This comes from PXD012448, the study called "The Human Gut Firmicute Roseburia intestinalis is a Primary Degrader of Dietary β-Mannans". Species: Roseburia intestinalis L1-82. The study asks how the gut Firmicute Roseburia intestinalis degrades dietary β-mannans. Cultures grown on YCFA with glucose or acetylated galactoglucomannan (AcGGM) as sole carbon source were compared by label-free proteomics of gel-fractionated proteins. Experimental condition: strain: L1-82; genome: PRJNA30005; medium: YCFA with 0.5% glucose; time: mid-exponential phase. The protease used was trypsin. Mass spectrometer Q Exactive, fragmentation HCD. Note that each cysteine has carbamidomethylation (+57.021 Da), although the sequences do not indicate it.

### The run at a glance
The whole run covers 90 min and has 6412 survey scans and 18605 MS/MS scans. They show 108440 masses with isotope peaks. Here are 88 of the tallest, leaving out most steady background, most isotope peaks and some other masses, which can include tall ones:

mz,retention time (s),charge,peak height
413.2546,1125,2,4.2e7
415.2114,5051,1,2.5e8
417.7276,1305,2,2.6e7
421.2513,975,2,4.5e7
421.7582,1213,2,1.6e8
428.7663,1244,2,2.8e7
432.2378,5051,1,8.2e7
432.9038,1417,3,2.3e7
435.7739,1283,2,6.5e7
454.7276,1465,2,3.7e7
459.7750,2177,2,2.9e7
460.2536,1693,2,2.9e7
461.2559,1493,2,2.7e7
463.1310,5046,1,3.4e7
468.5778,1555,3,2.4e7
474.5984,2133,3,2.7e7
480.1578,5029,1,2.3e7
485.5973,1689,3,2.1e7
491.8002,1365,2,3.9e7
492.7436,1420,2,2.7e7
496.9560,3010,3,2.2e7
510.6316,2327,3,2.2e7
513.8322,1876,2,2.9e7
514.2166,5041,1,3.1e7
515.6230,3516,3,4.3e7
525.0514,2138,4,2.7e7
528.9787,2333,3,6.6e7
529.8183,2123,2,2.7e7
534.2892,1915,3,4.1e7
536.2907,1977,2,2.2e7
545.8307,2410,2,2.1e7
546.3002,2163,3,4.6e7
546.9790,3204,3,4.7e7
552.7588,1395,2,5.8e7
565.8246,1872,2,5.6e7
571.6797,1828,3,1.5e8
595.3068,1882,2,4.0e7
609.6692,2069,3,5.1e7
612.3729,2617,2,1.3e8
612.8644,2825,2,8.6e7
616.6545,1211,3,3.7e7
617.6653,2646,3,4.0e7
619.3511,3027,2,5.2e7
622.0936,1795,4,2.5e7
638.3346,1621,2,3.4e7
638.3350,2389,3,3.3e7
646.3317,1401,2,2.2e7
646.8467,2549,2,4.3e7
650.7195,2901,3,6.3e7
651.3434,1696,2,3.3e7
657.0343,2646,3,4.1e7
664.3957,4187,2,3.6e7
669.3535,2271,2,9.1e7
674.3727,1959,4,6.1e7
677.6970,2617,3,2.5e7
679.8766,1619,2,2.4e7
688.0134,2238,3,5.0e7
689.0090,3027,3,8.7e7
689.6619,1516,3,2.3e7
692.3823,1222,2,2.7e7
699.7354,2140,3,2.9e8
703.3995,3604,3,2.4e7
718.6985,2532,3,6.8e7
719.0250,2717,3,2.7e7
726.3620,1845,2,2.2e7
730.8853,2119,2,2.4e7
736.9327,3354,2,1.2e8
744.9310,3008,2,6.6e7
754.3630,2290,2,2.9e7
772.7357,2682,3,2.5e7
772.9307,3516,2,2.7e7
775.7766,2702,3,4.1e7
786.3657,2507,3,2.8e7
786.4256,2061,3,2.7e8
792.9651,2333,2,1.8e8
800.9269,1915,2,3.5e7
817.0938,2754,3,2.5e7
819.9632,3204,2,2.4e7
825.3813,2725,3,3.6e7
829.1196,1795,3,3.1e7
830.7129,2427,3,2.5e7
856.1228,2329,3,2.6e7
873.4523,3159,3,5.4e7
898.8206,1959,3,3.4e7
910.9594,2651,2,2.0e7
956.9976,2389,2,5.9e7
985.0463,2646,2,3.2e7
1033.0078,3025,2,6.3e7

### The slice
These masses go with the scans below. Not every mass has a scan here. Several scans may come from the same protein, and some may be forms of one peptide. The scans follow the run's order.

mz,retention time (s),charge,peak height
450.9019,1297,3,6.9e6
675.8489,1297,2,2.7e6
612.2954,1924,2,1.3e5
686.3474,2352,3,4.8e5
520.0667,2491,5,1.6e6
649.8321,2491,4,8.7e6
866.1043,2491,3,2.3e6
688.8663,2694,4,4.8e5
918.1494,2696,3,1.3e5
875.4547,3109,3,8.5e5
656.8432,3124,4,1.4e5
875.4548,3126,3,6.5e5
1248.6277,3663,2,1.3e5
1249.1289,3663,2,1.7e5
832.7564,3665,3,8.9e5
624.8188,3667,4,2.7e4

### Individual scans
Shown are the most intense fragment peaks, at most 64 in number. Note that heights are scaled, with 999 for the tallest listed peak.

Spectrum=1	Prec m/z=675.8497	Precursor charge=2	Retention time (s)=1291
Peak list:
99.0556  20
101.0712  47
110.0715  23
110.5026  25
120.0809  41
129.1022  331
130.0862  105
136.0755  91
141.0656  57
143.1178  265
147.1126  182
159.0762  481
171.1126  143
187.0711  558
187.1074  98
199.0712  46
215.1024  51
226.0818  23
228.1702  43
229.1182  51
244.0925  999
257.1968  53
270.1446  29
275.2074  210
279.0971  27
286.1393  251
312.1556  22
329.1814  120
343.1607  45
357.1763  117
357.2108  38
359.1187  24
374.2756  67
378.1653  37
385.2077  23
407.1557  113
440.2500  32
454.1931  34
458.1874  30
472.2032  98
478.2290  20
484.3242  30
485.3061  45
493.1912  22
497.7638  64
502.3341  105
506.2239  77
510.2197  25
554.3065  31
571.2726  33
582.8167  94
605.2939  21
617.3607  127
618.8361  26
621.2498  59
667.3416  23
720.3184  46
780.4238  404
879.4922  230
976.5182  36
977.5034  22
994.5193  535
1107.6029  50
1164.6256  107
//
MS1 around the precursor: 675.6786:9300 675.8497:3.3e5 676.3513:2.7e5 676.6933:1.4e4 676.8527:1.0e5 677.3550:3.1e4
Peptide matches:
#1 DAGLDVYDQVKK - 99%
From: GGGtGRT protein (RIL182_01792, C7GFG3)
What each peak is: {"y1": 147.1126, "y2": 275.2074, "y3": 374.2756, "y4": 502.3341, "y5": 617.3607, "y6": 780.4238, "y7": 879.4922, "y7²⁺": 440.2500, "y8": 994.5193, "y8²⁺": 497.7638, "y9": 1107.6029, "y9²⁺": 554.3065, "y10": 1164.6256, "y10²⁺": 582.8167, "b2": 187.0711, "b3": 244.0925, "b4": 357.1763, "b5": 472.2032, "b6": 571.2726, "y1-H2O": 129.1022, "y1-NH3": 130.0862, "y2-H2O": 257.1968, "y4-H2O": 484.3242, "y4-NH3": 485.3061, "b3-H2O": 226.0818, "b5-H2O": 454.1931, "a2": 159.0762, "a4": 329.1814, "internal GL-CO": 143.1178, "internal GL": 171.1126, "internal DV-CO": 187.1074, "internal DV": 215.1024, "internal VK": 228.1702, "internal LD": 229.1182, "internal YD": 279.0971, "internal GLD": 286.1393, "internal DQV": 343.1607, "internal DVY": 378.1653, "internal GLDV": 385.2077, "internal YDQ": 407.1557, "internal DVYD": 493.1912, "internal VYDQ": 506.2239, "immonium Q": 101.0712, "immonium Y": 136.0755}

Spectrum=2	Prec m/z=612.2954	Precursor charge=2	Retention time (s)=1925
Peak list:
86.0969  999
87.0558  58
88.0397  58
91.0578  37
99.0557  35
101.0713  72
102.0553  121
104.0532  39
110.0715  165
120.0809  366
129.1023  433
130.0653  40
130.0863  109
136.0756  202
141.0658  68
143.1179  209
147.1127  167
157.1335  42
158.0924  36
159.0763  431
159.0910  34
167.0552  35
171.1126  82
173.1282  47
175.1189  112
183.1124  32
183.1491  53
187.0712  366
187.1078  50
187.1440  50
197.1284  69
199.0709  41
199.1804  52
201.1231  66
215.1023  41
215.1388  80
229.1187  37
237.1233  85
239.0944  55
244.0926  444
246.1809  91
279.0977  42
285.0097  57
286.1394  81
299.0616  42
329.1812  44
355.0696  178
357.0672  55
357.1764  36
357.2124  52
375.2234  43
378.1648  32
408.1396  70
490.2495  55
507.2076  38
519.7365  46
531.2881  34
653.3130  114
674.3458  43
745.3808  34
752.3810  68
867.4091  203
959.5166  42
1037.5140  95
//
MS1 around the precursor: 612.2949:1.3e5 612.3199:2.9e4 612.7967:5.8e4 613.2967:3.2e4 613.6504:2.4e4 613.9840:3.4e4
Compared with scan 1, the neutral mass is about 127.11 Da lighter. Shared peaks include scan 1's b2, b3, b4 and y1. Moved by the same mass: scan 1's y4 to 375.2234 (y3 here), y5 to 490.2495 (y4 here), y6 to 653.3130 (y5 here), y7 to 752.3810 (y6 here), y8 to 867.4091 (y7 here).
Peptide matches:
#1 DAGLDVYDQ(+0.98)VK - 99%
From: GGGtGRT protein (RIL182_01792, C7GFG3)
What each peak is: {"y1": 147.1127, "y2": 246.1809, "y3": 375.2234, "y4": 490.2495, "y5": 653.3130, "y6": 752.3810, "y7": 867.4091, "y9": 1037.5140, "b2": 187.0712, "b3": 244.0926, "b4": 357.1764, "y1-H2O": 129.1023, "y1-NH3": 130.0863, "y3-H2O": 357.2124, "a1": 88.0397, "a2": 159.0763, "a4": 329.1812, "internal GL-CO": 143.1179, "internal GL": 171.1126, "internal DV-CO": 187.1078, "internal LD-CO": 201.1231, "internal DV": 215.1023, "internal LD": 229.1187, "internal YD": 279.0977, "internal GLD": 286.1394, "internal DVY": 378.1648, "internal YDQ(+0.98)": 408.1396, "internal VYDQ(+0.98)": 507.2076, "immonium L/I": 86.0969, "immonium Y": 136.0756}

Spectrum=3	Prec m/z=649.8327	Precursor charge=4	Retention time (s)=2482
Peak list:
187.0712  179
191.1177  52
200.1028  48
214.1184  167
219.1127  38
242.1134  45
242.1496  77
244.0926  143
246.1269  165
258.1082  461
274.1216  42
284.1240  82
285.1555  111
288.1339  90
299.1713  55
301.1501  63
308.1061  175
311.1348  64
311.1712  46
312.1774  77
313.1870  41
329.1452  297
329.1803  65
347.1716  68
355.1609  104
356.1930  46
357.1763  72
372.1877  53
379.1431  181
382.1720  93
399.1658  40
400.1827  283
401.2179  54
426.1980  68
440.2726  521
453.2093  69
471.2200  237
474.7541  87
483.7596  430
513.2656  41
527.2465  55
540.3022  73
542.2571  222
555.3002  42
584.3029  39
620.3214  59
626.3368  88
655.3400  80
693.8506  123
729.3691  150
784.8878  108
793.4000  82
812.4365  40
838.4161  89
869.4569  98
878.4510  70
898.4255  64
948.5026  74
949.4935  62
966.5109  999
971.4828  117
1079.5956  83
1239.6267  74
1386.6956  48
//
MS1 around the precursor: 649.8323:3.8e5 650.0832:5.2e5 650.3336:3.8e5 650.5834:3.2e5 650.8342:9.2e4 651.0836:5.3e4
Peptide matches:
#1 AADAAAAIGEGLQAFCIPGSVADHRK - 99%
From: GGGtGRT protein (RIL182_01792, C7GFG3)
What each peak is: {"y3": 440.2726, "y4": 555.3002, "y5": 626.3368, "y7": 812.4365, "y8": 869.4569, "y9": 966.5109, "y9²⁺": 483.7596, "y10": 1079.5956, "y10²⁺": 540.3022, "y11": 1239.6267, "y11²⁺": 620.3214, "y12": 1386.6956, "y12²⁺": 693.8506, "y13²⁺": 729.3691, "y14²⁺": 793.4000, "y16²⁺": 878.4510, "y18²⁺": 971.4828, "b3": 258.1082, "b4": 329.1452, "b5": 400.1827, "b6": 471.2200, "b7": 542.2571, "b8": 655.3400, "b11": 898.4255, "y9-H2O": 948.5026, "y9-NH3": 949.4935, "y9-H2O²⁺": 474.7541, "y14-NH3²⁺": 784.8878, "b4-H2O": 311.1348, "b5-H2O": 382.1720, "b6-H2O": 453.2093, "a4": 301.1501, "a5": 372.1877, "internal AD": 187.0712, "internal AF-CO": 191.1177, "internal QA": 200.1028, "internal AAA": 214.1184, "internal AF": 219.1127, "internal PGS": 242.1134, "internal LQ": 242.1496, "internal GEG": 244.0926, "internal CI-CO": 246.1269, "internal CI": 274.1216, "internal AAAA": 285.1555, "internal GLQ": 299.1713, "internal FC": 308.1061, "internal LQA": 313.1870, "internal QAF": 347.1716, "internal IGEG": 357.1763, "internal AFC": 379.1431, "internal PGSVAD": 527.2465}

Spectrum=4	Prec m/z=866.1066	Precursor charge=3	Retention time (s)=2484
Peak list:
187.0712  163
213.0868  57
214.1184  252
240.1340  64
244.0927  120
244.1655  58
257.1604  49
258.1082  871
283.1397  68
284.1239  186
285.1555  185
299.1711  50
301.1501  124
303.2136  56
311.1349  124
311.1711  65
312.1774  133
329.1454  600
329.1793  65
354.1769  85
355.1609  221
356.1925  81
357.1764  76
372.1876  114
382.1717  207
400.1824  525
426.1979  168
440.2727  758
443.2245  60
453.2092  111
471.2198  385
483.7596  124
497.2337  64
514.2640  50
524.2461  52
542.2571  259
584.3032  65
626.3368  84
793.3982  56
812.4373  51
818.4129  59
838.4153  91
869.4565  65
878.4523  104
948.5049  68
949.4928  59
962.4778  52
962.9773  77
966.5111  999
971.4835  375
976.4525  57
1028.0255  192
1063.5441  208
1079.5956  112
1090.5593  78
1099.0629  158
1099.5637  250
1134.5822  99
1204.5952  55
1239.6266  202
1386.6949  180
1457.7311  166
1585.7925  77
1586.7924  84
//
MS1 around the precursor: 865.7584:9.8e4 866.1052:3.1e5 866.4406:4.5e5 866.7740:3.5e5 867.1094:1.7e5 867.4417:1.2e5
Same neutral mass as scan 3, at another charge and at about the same time. Recurring here: that scan's y9, y9²⁺, y10, y11, y12, y14²⁺, y16²⁺ and y18²⁺.
Peptide matches:
#1 AADAAAAIGEGLQAFCIPGSVADHRK - 99%
From: GGGtGRT protein (RIL182_01792, C7GFG3)
What each peak is: {"y2": 303.2136, "y3": 440.2727, "y5": 626.3368, "y7": 812.4373, "y8": 869.4565, "y9": 966.5111, "y9²⁺": 483.7596, "y10": 1079.5956, "y11": 1239.6266, "y12": 1386.6949, "y13": 1457.7311, "y14": 1585.7925, "y14²⁺": 793.3982, "y16²⁺": 878.4523, "y18²⁺": 971.4835, "y19²⁺": 1028.0255, "y20²⁺": 1063.5441, "y21²⁺": 1099.0629, "y22²⁺": 1134.5822, "b3": 258.1082, "b4": 329.1454, "b5": 400.1824, "b6": 471.2198, "b7": 542.2571, "y9-H2O": 948.5049, "y9-NH3": 949.4928, "y18-H2O²⁺": 962.4778, "y18-NH3²⁺": 962.9773, "y21-NH3²⁺": 1090.5593, "b4-H2O": 311.1349, "b5-H2O": 382.1717, "b6-H2O": 453.2092, "b7-H2O": 524.2461, "a4": 301.1501, "a5": 372.1876, "a6": 443.2245, "a7": 514.2640, "internal AD": 187.0712, "internal AAA": 214.1184, "internal GEG": 244.0927, "internal AAAA": 285.1555, "internal GLQ": 299.1711, "internal IGEG": 357.1764, "y21²⁺ isotope": 1099.5637, "y14 isotope": 1586.7924}

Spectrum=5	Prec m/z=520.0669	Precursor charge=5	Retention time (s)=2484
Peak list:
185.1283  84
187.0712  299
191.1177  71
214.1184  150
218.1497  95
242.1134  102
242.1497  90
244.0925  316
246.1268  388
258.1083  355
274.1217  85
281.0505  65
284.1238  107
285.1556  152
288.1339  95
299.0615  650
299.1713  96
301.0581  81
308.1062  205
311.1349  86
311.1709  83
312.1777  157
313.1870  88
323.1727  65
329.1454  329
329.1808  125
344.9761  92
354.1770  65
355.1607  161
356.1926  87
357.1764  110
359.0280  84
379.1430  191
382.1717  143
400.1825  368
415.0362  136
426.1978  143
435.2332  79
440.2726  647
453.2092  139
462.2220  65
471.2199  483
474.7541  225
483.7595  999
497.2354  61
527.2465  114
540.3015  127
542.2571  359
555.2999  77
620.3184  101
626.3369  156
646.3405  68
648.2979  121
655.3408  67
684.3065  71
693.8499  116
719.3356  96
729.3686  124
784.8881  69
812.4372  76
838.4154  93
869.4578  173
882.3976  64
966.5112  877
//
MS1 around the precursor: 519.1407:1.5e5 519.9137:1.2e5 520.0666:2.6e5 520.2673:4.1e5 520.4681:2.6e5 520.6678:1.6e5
The same neutral mass as scan 4, in a different charge state and at about the same time. Shared peaks include scan 4's b6, b7, y3, y5, y7, y8, y9 and y9²⁺.
Peptide matches:
#1 AADAAAAIGEGLQAFCIPGSVADHRK - 99%
From: GGGtGRT protein (RIL182_01792, C7GFG3)
What each peak is: {"y3": 440.2726, "y4": 555.2999, "y5": 626.3369, "y7": 812.4372, "y8": 869.4578, "y8²⁺": 435.2332, "y9": 966.5112, "y9²⁺": 483.7595, "y10²⁺": 540.3015, "y11²⁺": 620.3184, "y12²⁺": 693.8499, "y13²⁺": 729.3686, "b3": 258.1083, "b4": 329.1454, "b5": 400.1825, "b6": 471.2199, "b7": 542.2571, "b8": 655.3408, "y9-H2O²⁺": 474.7541, "y14-NH3²⁺": 784.8881, "b4-H2O": 311.1349, "b5-H2O": 382.1717, "b6-H2O": 453.2092, "internal AI": 185.1283, "internal AD": 187.0712, "internal AAA": 214.1184, "internal PGS": 242.1134, "internal LQ": 242.1497, "internal GEG": 244.0925, "internal CI-CO": 246.1268, "internal CI": 274.1217, "internal AAAA": 285.1556, "internal GLQ": 299.1713, "internal FC": 308.1062, "internal LQA": 313.1870, "internal IGEG": 357.1764, "internal AFC": 379.1430, "internal PGSVAD": 527.2465}

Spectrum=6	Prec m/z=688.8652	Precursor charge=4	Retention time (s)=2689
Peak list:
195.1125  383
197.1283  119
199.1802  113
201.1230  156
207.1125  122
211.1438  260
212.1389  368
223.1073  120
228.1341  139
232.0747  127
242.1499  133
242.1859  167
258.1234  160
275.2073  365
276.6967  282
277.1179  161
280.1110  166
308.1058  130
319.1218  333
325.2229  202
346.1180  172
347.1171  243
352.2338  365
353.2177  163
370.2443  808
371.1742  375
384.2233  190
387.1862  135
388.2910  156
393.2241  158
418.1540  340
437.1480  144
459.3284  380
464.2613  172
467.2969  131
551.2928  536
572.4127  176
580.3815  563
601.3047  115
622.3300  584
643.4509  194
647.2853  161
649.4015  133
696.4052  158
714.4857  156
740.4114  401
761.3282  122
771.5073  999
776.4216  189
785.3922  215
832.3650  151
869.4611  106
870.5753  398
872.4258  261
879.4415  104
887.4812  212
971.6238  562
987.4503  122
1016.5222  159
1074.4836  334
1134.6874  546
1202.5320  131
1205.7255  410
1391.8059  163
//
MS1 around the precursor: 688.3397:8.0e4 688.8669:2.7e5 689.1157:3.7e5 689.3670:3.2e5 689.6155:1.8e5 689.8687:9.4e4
Peptide matches:
#1 KIQPICFENACWAYTVGAAIAIKK - 99%
From: GGGtGRT protein (RIL182_01792, C7GFG3)
What each peak is: {"y2": 275.2073, "y3": 388.2910, "y4": 459.3284, "y5": 572.4127, "y6": 643.4509, "y7": 714.4857, "y8": 771.5073, "y9": 870.5753, "y10": 971.6238, "y11": 1134.6874, "y12": 1205.7255, "y13": 1391.8059, "y13²⁺": 696.4052, "y14²⁺": 776.4216, "b2": 242.1859, "b3": 370.2443, "b4": 467.2969, "b5": 580.3815, "b6": 740.4114, "b7": 887.4812, "b8": 1016.5222, "b10²⁺": 601.3047, "b3-H2O": 352.2338, "b3-NH3": 353.2177, "internal TV": 201.1230, "internal PI": 211.1438, "internal VGA": 228.1341, "internal AC": 232.0747, "internal IQ": 242.1499, "internal WA": 258.1234, "internal FE": 277.1179, "internal CF-CO": 280.1110, "internal CF": 308.1058, "internal CW-CO": 319.1218, "internal NAC": 346.1180, "internal CW": 347.1171, "internal PIC": 371.1742, "internal ACW": 418.1540, "internal CFE": 437.1480, "internal PICFE": 647.2853, "internal PICFEN": 761.3282}

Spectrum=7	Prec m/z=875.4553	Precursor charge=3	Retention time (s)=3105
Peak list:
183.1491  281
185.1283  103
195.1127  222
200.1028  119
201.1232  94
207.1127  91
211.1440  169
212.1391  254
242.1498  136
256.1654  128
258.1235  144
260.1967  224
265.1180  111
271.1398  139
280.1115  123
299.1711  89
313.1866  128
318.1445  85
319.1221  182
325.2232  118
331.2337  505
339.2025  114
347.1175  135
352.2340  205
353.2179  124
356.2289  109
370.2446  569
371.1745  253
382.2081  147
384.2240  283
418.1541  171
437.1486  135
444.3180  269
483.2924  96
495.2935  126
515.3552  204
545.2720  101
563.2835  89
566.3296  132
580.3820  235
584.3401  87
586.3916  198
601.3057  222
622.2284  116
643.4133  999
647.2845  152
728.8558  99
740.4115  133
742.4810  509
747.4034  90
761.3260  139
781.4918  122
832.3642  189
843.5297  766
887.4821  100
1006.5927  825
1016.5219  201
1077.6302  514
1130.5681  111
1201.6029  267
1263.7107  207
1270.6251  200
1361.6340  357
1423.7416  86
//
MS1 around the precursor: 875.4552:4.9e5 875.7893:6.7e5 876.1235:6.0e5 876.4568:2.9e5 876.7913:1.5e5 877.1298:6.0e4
Relative to scan 6, this peptide measures about 128.09 Da lighter. Shared peaks include that scan's b3, b5, b6, b7, b8 and b10²⁺. Moved by the same mass: that scan's y3 to 260.1967 (y2 here), y4 to 331.2337 (y3 here), y5 to 444.3180 (y4 here), y6 to 515.3552 (y5 here), y7 to 586.3916 (y6 here).
Peptide matches:
#1 KIQPICFENACWAYTVGAAIAIK - 99%
From: GGGtGRT protein (RIL182_01792, C7GFG3)
What each peak is: {"y2": 260.1967, "y3": 331.2337, "y4": 444.3180, "y5": 515.3552, "y6": 586.3916, "y7": 643.4133, "y8": 742.4810, "y9": 843.5297, "y10": 1006.5927, "y11": 1077.6302, "y12": 1263.7107, "y13": 1423.7416, "b3": 370.2446, "b5": 580.3820, "b6": 740.4115, "b7": 887.4821, "b8": 1016.5219, "b9": 1130.5681, "b10": 1201.6029, "b10²⁺": 601.3057, "b11": 1361.6340, "b3-H2O": 352.2340, "b3-NH3": 353.2179, "internal PI-CO": 183.1491, "internal AI": 185.1283, "internal GAA": 200.1028, "internal TV": 201.1232, "internal PI": 211.1440, "internal IQ": 242.1498, "internal AAI": 256.1654, "internal WA": 258.1235, "internal YT": 265.1180, "internal VGAA": 299.1711, "internal GAAI": 313.1866, "internal CW-CO": 319.1221, "internal IQP": 339.2025, "internal CW": 347.1175, "internal PIC": 371.1745, "internal ACW": 418.1541, "internal CFE": 437.1486, "internal PICFE": 647.2845, "internal PICFEN": 761.3260}

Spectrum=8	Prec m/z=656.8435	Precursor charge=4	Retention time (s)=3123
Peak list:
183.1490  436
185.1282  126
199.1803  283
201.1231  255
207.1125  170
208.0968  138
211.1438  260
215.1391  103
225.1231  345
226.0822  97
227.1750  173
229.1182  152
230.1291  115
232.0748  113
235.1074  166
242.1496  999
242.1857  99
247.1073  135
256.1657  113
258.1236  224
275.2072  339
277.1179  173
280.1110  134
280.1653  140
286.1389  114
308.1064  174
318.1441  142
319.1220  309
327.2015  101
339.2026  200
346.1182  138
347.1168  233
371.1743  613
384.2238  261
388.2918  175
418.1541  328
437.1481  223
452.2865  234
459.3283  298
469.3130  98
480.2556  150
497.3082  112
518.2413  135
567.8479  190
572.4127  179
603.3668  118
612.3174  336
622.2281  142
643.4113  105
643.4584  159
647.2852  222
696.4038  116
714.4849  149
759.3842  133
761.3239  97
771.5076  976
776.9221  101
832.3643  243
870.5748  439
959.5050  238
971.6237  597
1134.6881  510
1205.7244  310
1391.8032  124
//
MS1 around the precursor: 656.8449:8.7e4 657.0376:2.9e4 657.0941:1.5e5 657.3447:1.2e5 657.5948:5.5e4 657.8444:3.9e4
Compared with scan 6, the neutral mass is about 128.09 Da lighter. The peaks in common include that scan's y7, y8, y9, y10, y11, y12, y13 and y13²⁺. Shifted by that mass: that scan's b4 to 339.2026 (b3 here), b5 to 452.2865 (b4 here), b6 to 612.3174 (b5 here), b7 to 759.3842 (b6 here).
Peptide matches:
#1 IQPICFENACWAYTVGAAIAIKK - 99%
From: GGGtGRT protein (RIL182_01792, C7GFG3)
What each peak is: {"y2": 275.2072, "y3": 388.2918, "y4": 459.3283, "y5": 572.4127, "y7": 714.4849, "y8": 771.5076, "y9": 870.5748, "y10": 971.6237, "y11": 1134.6881, "y11²⁺": 567.8479, "y12": 1205.7244, "y12²⁺": 603.3668, "y13": 1391.8032, "y13²⁺": 696.4038, "b2": 242.1496, "b3": 339.2026, "b4": 452.2865, "b5": 612.3174, "b6": 759.3842, "b2-NH3": 225.1231, "internal PI-CO": 183.1490, "internal AI": 185.1282, "internal TV": 201.1231, "internal AY-CO": 207.1125, "internal PI": 211.1438, "internal WA-CO": 230.1291, "internal AC": 232.0748, "internal AY": 235.1074, "internal IK": 242.1857, "internal AAI": 256.1657, "internal WA": 258.1236, "internal FE": 277.1179, "internal CF-CO": 280.1110, "internal CF": 308.1064, "internal CW-CO": 319.1220, "internal AAIA": 327.2015, "internal NAC": 346.1182, "internal CW": 347.1168, "internal PIC": 371.1743, "internal ACW": 418.1541, "internal CFE": 437.1481, "internal PICF": 518.2413, "internal PICFE": 647.2852, "internal PICFEN": 761.3239}

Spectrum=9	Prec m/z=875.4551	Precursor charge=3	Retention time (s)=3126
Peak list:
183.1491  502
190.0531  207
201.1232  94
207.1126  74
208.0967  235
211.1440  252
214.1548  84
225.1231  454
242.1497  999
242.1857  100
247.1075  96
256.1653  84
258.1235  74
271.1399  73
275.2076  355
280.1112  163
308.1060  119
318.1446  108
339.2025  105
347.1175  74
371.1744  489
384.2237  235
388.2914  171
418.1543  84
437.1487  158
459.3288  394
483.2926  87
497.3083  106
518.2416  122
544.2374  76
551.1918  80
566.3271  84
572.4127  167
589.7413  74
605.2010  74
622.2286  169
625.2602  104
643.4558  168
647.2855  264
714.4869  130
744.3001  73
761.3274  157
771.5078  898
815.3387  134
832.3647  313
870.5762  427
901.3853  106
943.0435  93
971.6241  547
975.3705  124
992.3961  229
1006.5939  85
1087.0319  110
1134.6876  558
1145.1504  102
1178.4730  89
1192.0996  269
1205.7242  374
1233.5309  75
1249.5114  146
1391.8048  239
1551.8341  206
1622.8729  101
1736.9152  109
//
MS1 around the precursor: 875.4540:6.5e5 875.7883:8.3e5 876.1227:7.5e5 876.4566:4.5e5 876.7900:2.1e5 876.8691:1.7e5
The same neutral mass as scan 8, in a different charge state and at about the same time. Recurring here: that scan's y5, y7, y8, y9, y10, y11, y12 and y13.
Peptide matches:
#1 IQPICFENACWAYTVGAAIAIKK - 99%
From: GGGtGRT protein (RIL182_01792, C7GFG3)
What each peak is: {"y2": 275.2076, "y3": 388.2914, "y4": 459.3288, "y5": 572.4127, "y6": 643.4558, "y7": 714.4869, "y8": 771.5078, "y9": 870.5762, "y10": 971.6241, "y11": 1134.6876, "y12": 1205.7242, "y13": 1391.8048, "y14": 1551.8341, "y15": 1622.8729, "y16": 1736.9152, "y19²⁺": 1087.0319, "y21²⁺": 1192.0996, "b2": 242.1497, "b3": 339.2025, "b10": 1233.5309, "b2-NH3": 225.1231, "a2": 214.1548, "internal PI-CO": 183.1491, "internal TV": 201.1232, "internal PI": 211.1440, "internal IK": 242.1857, "internal AAI": 256.1653, "internal WA": 258.1235, "internal CF-CO": 280.1112, "internal CF": 308.1060, "internal CW": 347.1175, "internal PIC": 371.1744, "internal ACW": 418.1543, "internal CFE": 437.1487, "internal PICF": 518.2416, "internal CFEN": 551.1918, "internal PICFE": 647.2855, "internal PICFEN": 761.3274}

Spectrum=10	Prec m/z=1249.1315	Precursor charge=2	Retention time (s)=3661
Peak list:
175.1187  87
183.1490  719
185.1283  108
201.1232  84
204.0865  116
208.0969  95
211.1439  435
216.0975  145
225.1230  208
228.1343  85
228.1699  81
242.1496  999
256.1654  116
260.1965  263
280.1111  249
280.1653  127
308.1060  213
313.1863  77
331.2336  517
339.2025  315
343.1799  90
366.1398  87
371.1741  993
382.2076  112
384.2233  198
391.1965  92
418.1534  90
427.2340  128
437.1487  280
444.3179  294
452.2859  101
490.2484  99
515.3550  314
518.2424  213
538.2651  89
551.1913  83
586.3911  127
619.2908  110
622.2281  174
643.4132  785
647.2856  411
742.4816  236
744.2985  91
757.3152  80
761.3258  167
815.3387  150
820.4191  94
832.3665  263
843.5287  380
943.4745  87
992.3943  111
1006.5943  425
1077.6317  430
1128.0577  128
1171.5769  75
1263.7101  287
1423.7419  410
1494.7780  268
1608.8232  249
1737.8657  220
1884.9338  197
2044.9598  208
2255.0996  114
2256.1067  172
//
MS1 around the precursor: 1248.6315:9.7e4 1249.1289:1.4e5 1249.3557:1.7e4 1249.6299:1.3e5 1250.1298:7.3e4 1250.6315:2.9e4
Peptide matches:
#1 IQPICFENACWAYTVGAAIAIK as its M+1 isotope - 99%
From: GGGtGRT protein (RIL182_01792, C7GFG3)
What each peak is: {"y2": 260.1965, "y3": 331.2336, "y4": 444.3179, "y5": 515.3550, "y6": 586.3911, "y7": 643.4132, "y8": 742.4816, "y9": 843.5287, "y10": 1006.5943, "y11": 1077.6317, "y12": 1263.7101, "y13": 1423.7419, "y14": 1494.7780, "y15": 1608.8232, "y16": 1737.8657, "y17": 1884.9338, "y18": 2044.9598, "y20": 2255.0996, "y20²⁺": 1128.0577, "b2": 242.1496, "b3": 339.2025, "b4": 452.2859, "b2-NH3": 225.1230, "internal PI-CO": 183.1490, "internal AI": 185.1283, "internal TV": 201.1232, "internal PI": 211.1439, "internal VGA": 228.1343, "internal AAI": 256.1654, "internal CF-CO": 280.1111, "internal CF": 308.1060, "internal GAAI": 313.1863, "internal PIC": 371.1741, "internal ACW": 418.1534, "internal CFE": 437.1487, "internal PICF": 518.2424, "internal CFEN": 551.1913, "internal PICFE": 647.2856, "internal PICFEN": 761.3258, "y20 isotope": 2256.1067}

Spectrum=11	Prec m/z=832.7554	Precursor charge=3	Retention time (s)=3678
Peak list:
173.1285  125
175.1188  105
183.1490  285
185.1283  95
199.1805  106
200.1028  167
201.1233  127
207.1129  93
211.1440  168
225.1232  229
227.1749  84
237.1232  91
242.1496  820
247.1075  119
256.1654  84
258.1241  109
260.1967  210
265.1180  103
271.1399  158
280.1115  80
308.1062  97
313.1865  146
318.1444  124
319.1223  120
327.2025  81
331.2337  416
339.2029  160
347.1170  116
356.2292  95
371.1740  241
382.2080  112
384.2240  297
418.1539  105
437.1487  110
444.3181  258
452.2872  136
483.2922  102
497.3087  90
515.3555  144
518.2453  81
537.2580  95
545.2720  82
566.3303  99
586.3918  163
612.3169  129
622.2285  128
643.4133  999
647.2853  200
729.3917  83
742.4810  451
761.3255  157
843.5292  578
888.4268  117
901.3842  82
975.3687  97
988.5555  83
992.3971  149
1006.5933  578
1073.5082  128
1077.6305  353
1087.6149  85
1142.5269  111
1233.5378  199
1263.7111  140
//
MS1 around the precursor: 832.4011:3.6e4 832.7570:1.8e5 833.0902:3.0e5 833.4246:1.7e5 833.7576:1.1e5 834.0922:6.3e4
Against scan 9, the neutral mass is about 128.10 Da lighter. Recurring here: that scan's b2, b3 and b10. Shifted by that mass: scan 9's y3 to 260.1967 (y2 here), y4 to 331.2337 (y3 here), y5 to 444.3181 (y4 here), y6 to 515.3555 (y5 here), y7 to 586.3918 (y6 here).
Peptide matches:
#1 IQPICFENACWAYTVGAAIAIK - 99%
From: GGGtGRT protein (RIL182_01792, C7GFG3)
What each peak is: {"y2": 260.1967, "y3": 331.2337, "y4": 444.3181, "y5": 515.3555, "y6": 586.3918, "y7": 643.4133, "y8": 742.4810, "y9": 843.5292, "y10": 1006.5933, "y11": 1077.6305, "y12": 1263.7111, "b2": 242.1496, "b3": 339.2029, "b4": 452.2872, "b5": 612.3169, "b7": 888.4268, "b9": 1073.5082, "b10": 1233.5378, "b2-NH3": 225.1232, "internal TV-CO": 173.1285, "internal PI-CO": 183.1490, "internal AI": 185.1283, "internal GAA": 200.1028, "internal TV": 201.1233, "internal PI": 211.1440, "internal YT-CO": 237.1232, "internal YT-H2O": 247.1075, "internal AAI": 256.1654, "internal WA": 258.1241, "internal YT": 265.1180, "internal CF-CO": 280.1115, "internal CF": 308.1062, "internal GAAI": 313.1865, "internal CW-CO": 319.1223, "internal AAIA": 327.2025, "internal CW": 347.1170, "internal PIC": 371.1740, "internal ACW": 418.1539, "internal CFE": 437.1487, "internal PICF": 518.2453, "internal PICFE": 647.2853, "internal PICFEN": 761.3255}

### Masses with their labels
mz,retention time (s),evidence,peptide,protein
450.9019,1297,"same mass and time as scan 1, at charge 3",DAGLDVYDQVKK,GGGtGRT protein (C7GFG3)
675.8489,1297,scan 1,DAGLDVYDQVKK,GGGtGRT protein (C7GFG3)
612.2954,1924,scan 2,DAGLDVYDQ(+0.98)VK,GGGtGRT protein (C7GFG3)
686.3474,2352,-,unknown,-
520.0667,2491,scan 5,AADAAAAIGEGLQAFCIPGSVADHRK,GGGtGRT protein (C7GFG3)
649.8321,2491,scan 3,AADAAAAIGEGLQAFCIPGSVADHRK,GGGtGRT protein (C7GFG3)
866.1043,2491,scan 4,AADAAAAIGEGLQAFCIPGSVADHRK,GGGtGRT protein (C7GFG3)
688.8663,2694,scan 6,KIQPICFENACWAYTVGAAIAIKK,GGGtGRT protein (C7GFG3)
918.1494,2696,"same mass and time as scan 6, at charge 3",KIQPICFENACWAYTVGAAIAIKK,GGGtGRT protein (C7GFG3)
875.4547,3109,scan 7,KIQPICFENACWAYTVGAAIAIK,GGGtGRT protein (C7GFG3)
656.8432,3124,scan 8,IQPICFENACWAYTVGAAIAIKK,GGGtGRT protein (C7GFG3)
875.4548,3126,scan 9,IQPICFENACWAYTVGAAIAIKK,GGGtGRT protein (C7GFG3)
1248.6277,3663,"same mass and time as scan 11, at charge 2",IQPICFENACWAYTVGAAIAIK,GGGtGRT protein (C7GFG3)
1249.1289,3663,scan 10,IQPICFENACWAYTVGAAIAIK as its M+1 isotope,GGGtGRT protein (C7GFG3)
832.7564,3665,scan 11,IQPICFENACWAYTVGAAIAIK,GGGtGRT protein (C7GFG3)
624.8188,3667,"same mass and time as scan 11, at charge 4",IQPICFENACWAYTVGAAIAIK,GGGtGRT protein (C7GFG3)

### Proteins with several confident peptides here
- Scans 1, 2, 3, 4, 5, 6, 7, 8, 9, 10 and 11: 7 peptides of GGGtGRT protein (RIL182_01792, C7GFG3). These scans cover residues 35-69 and 74-99 of its 336 residues.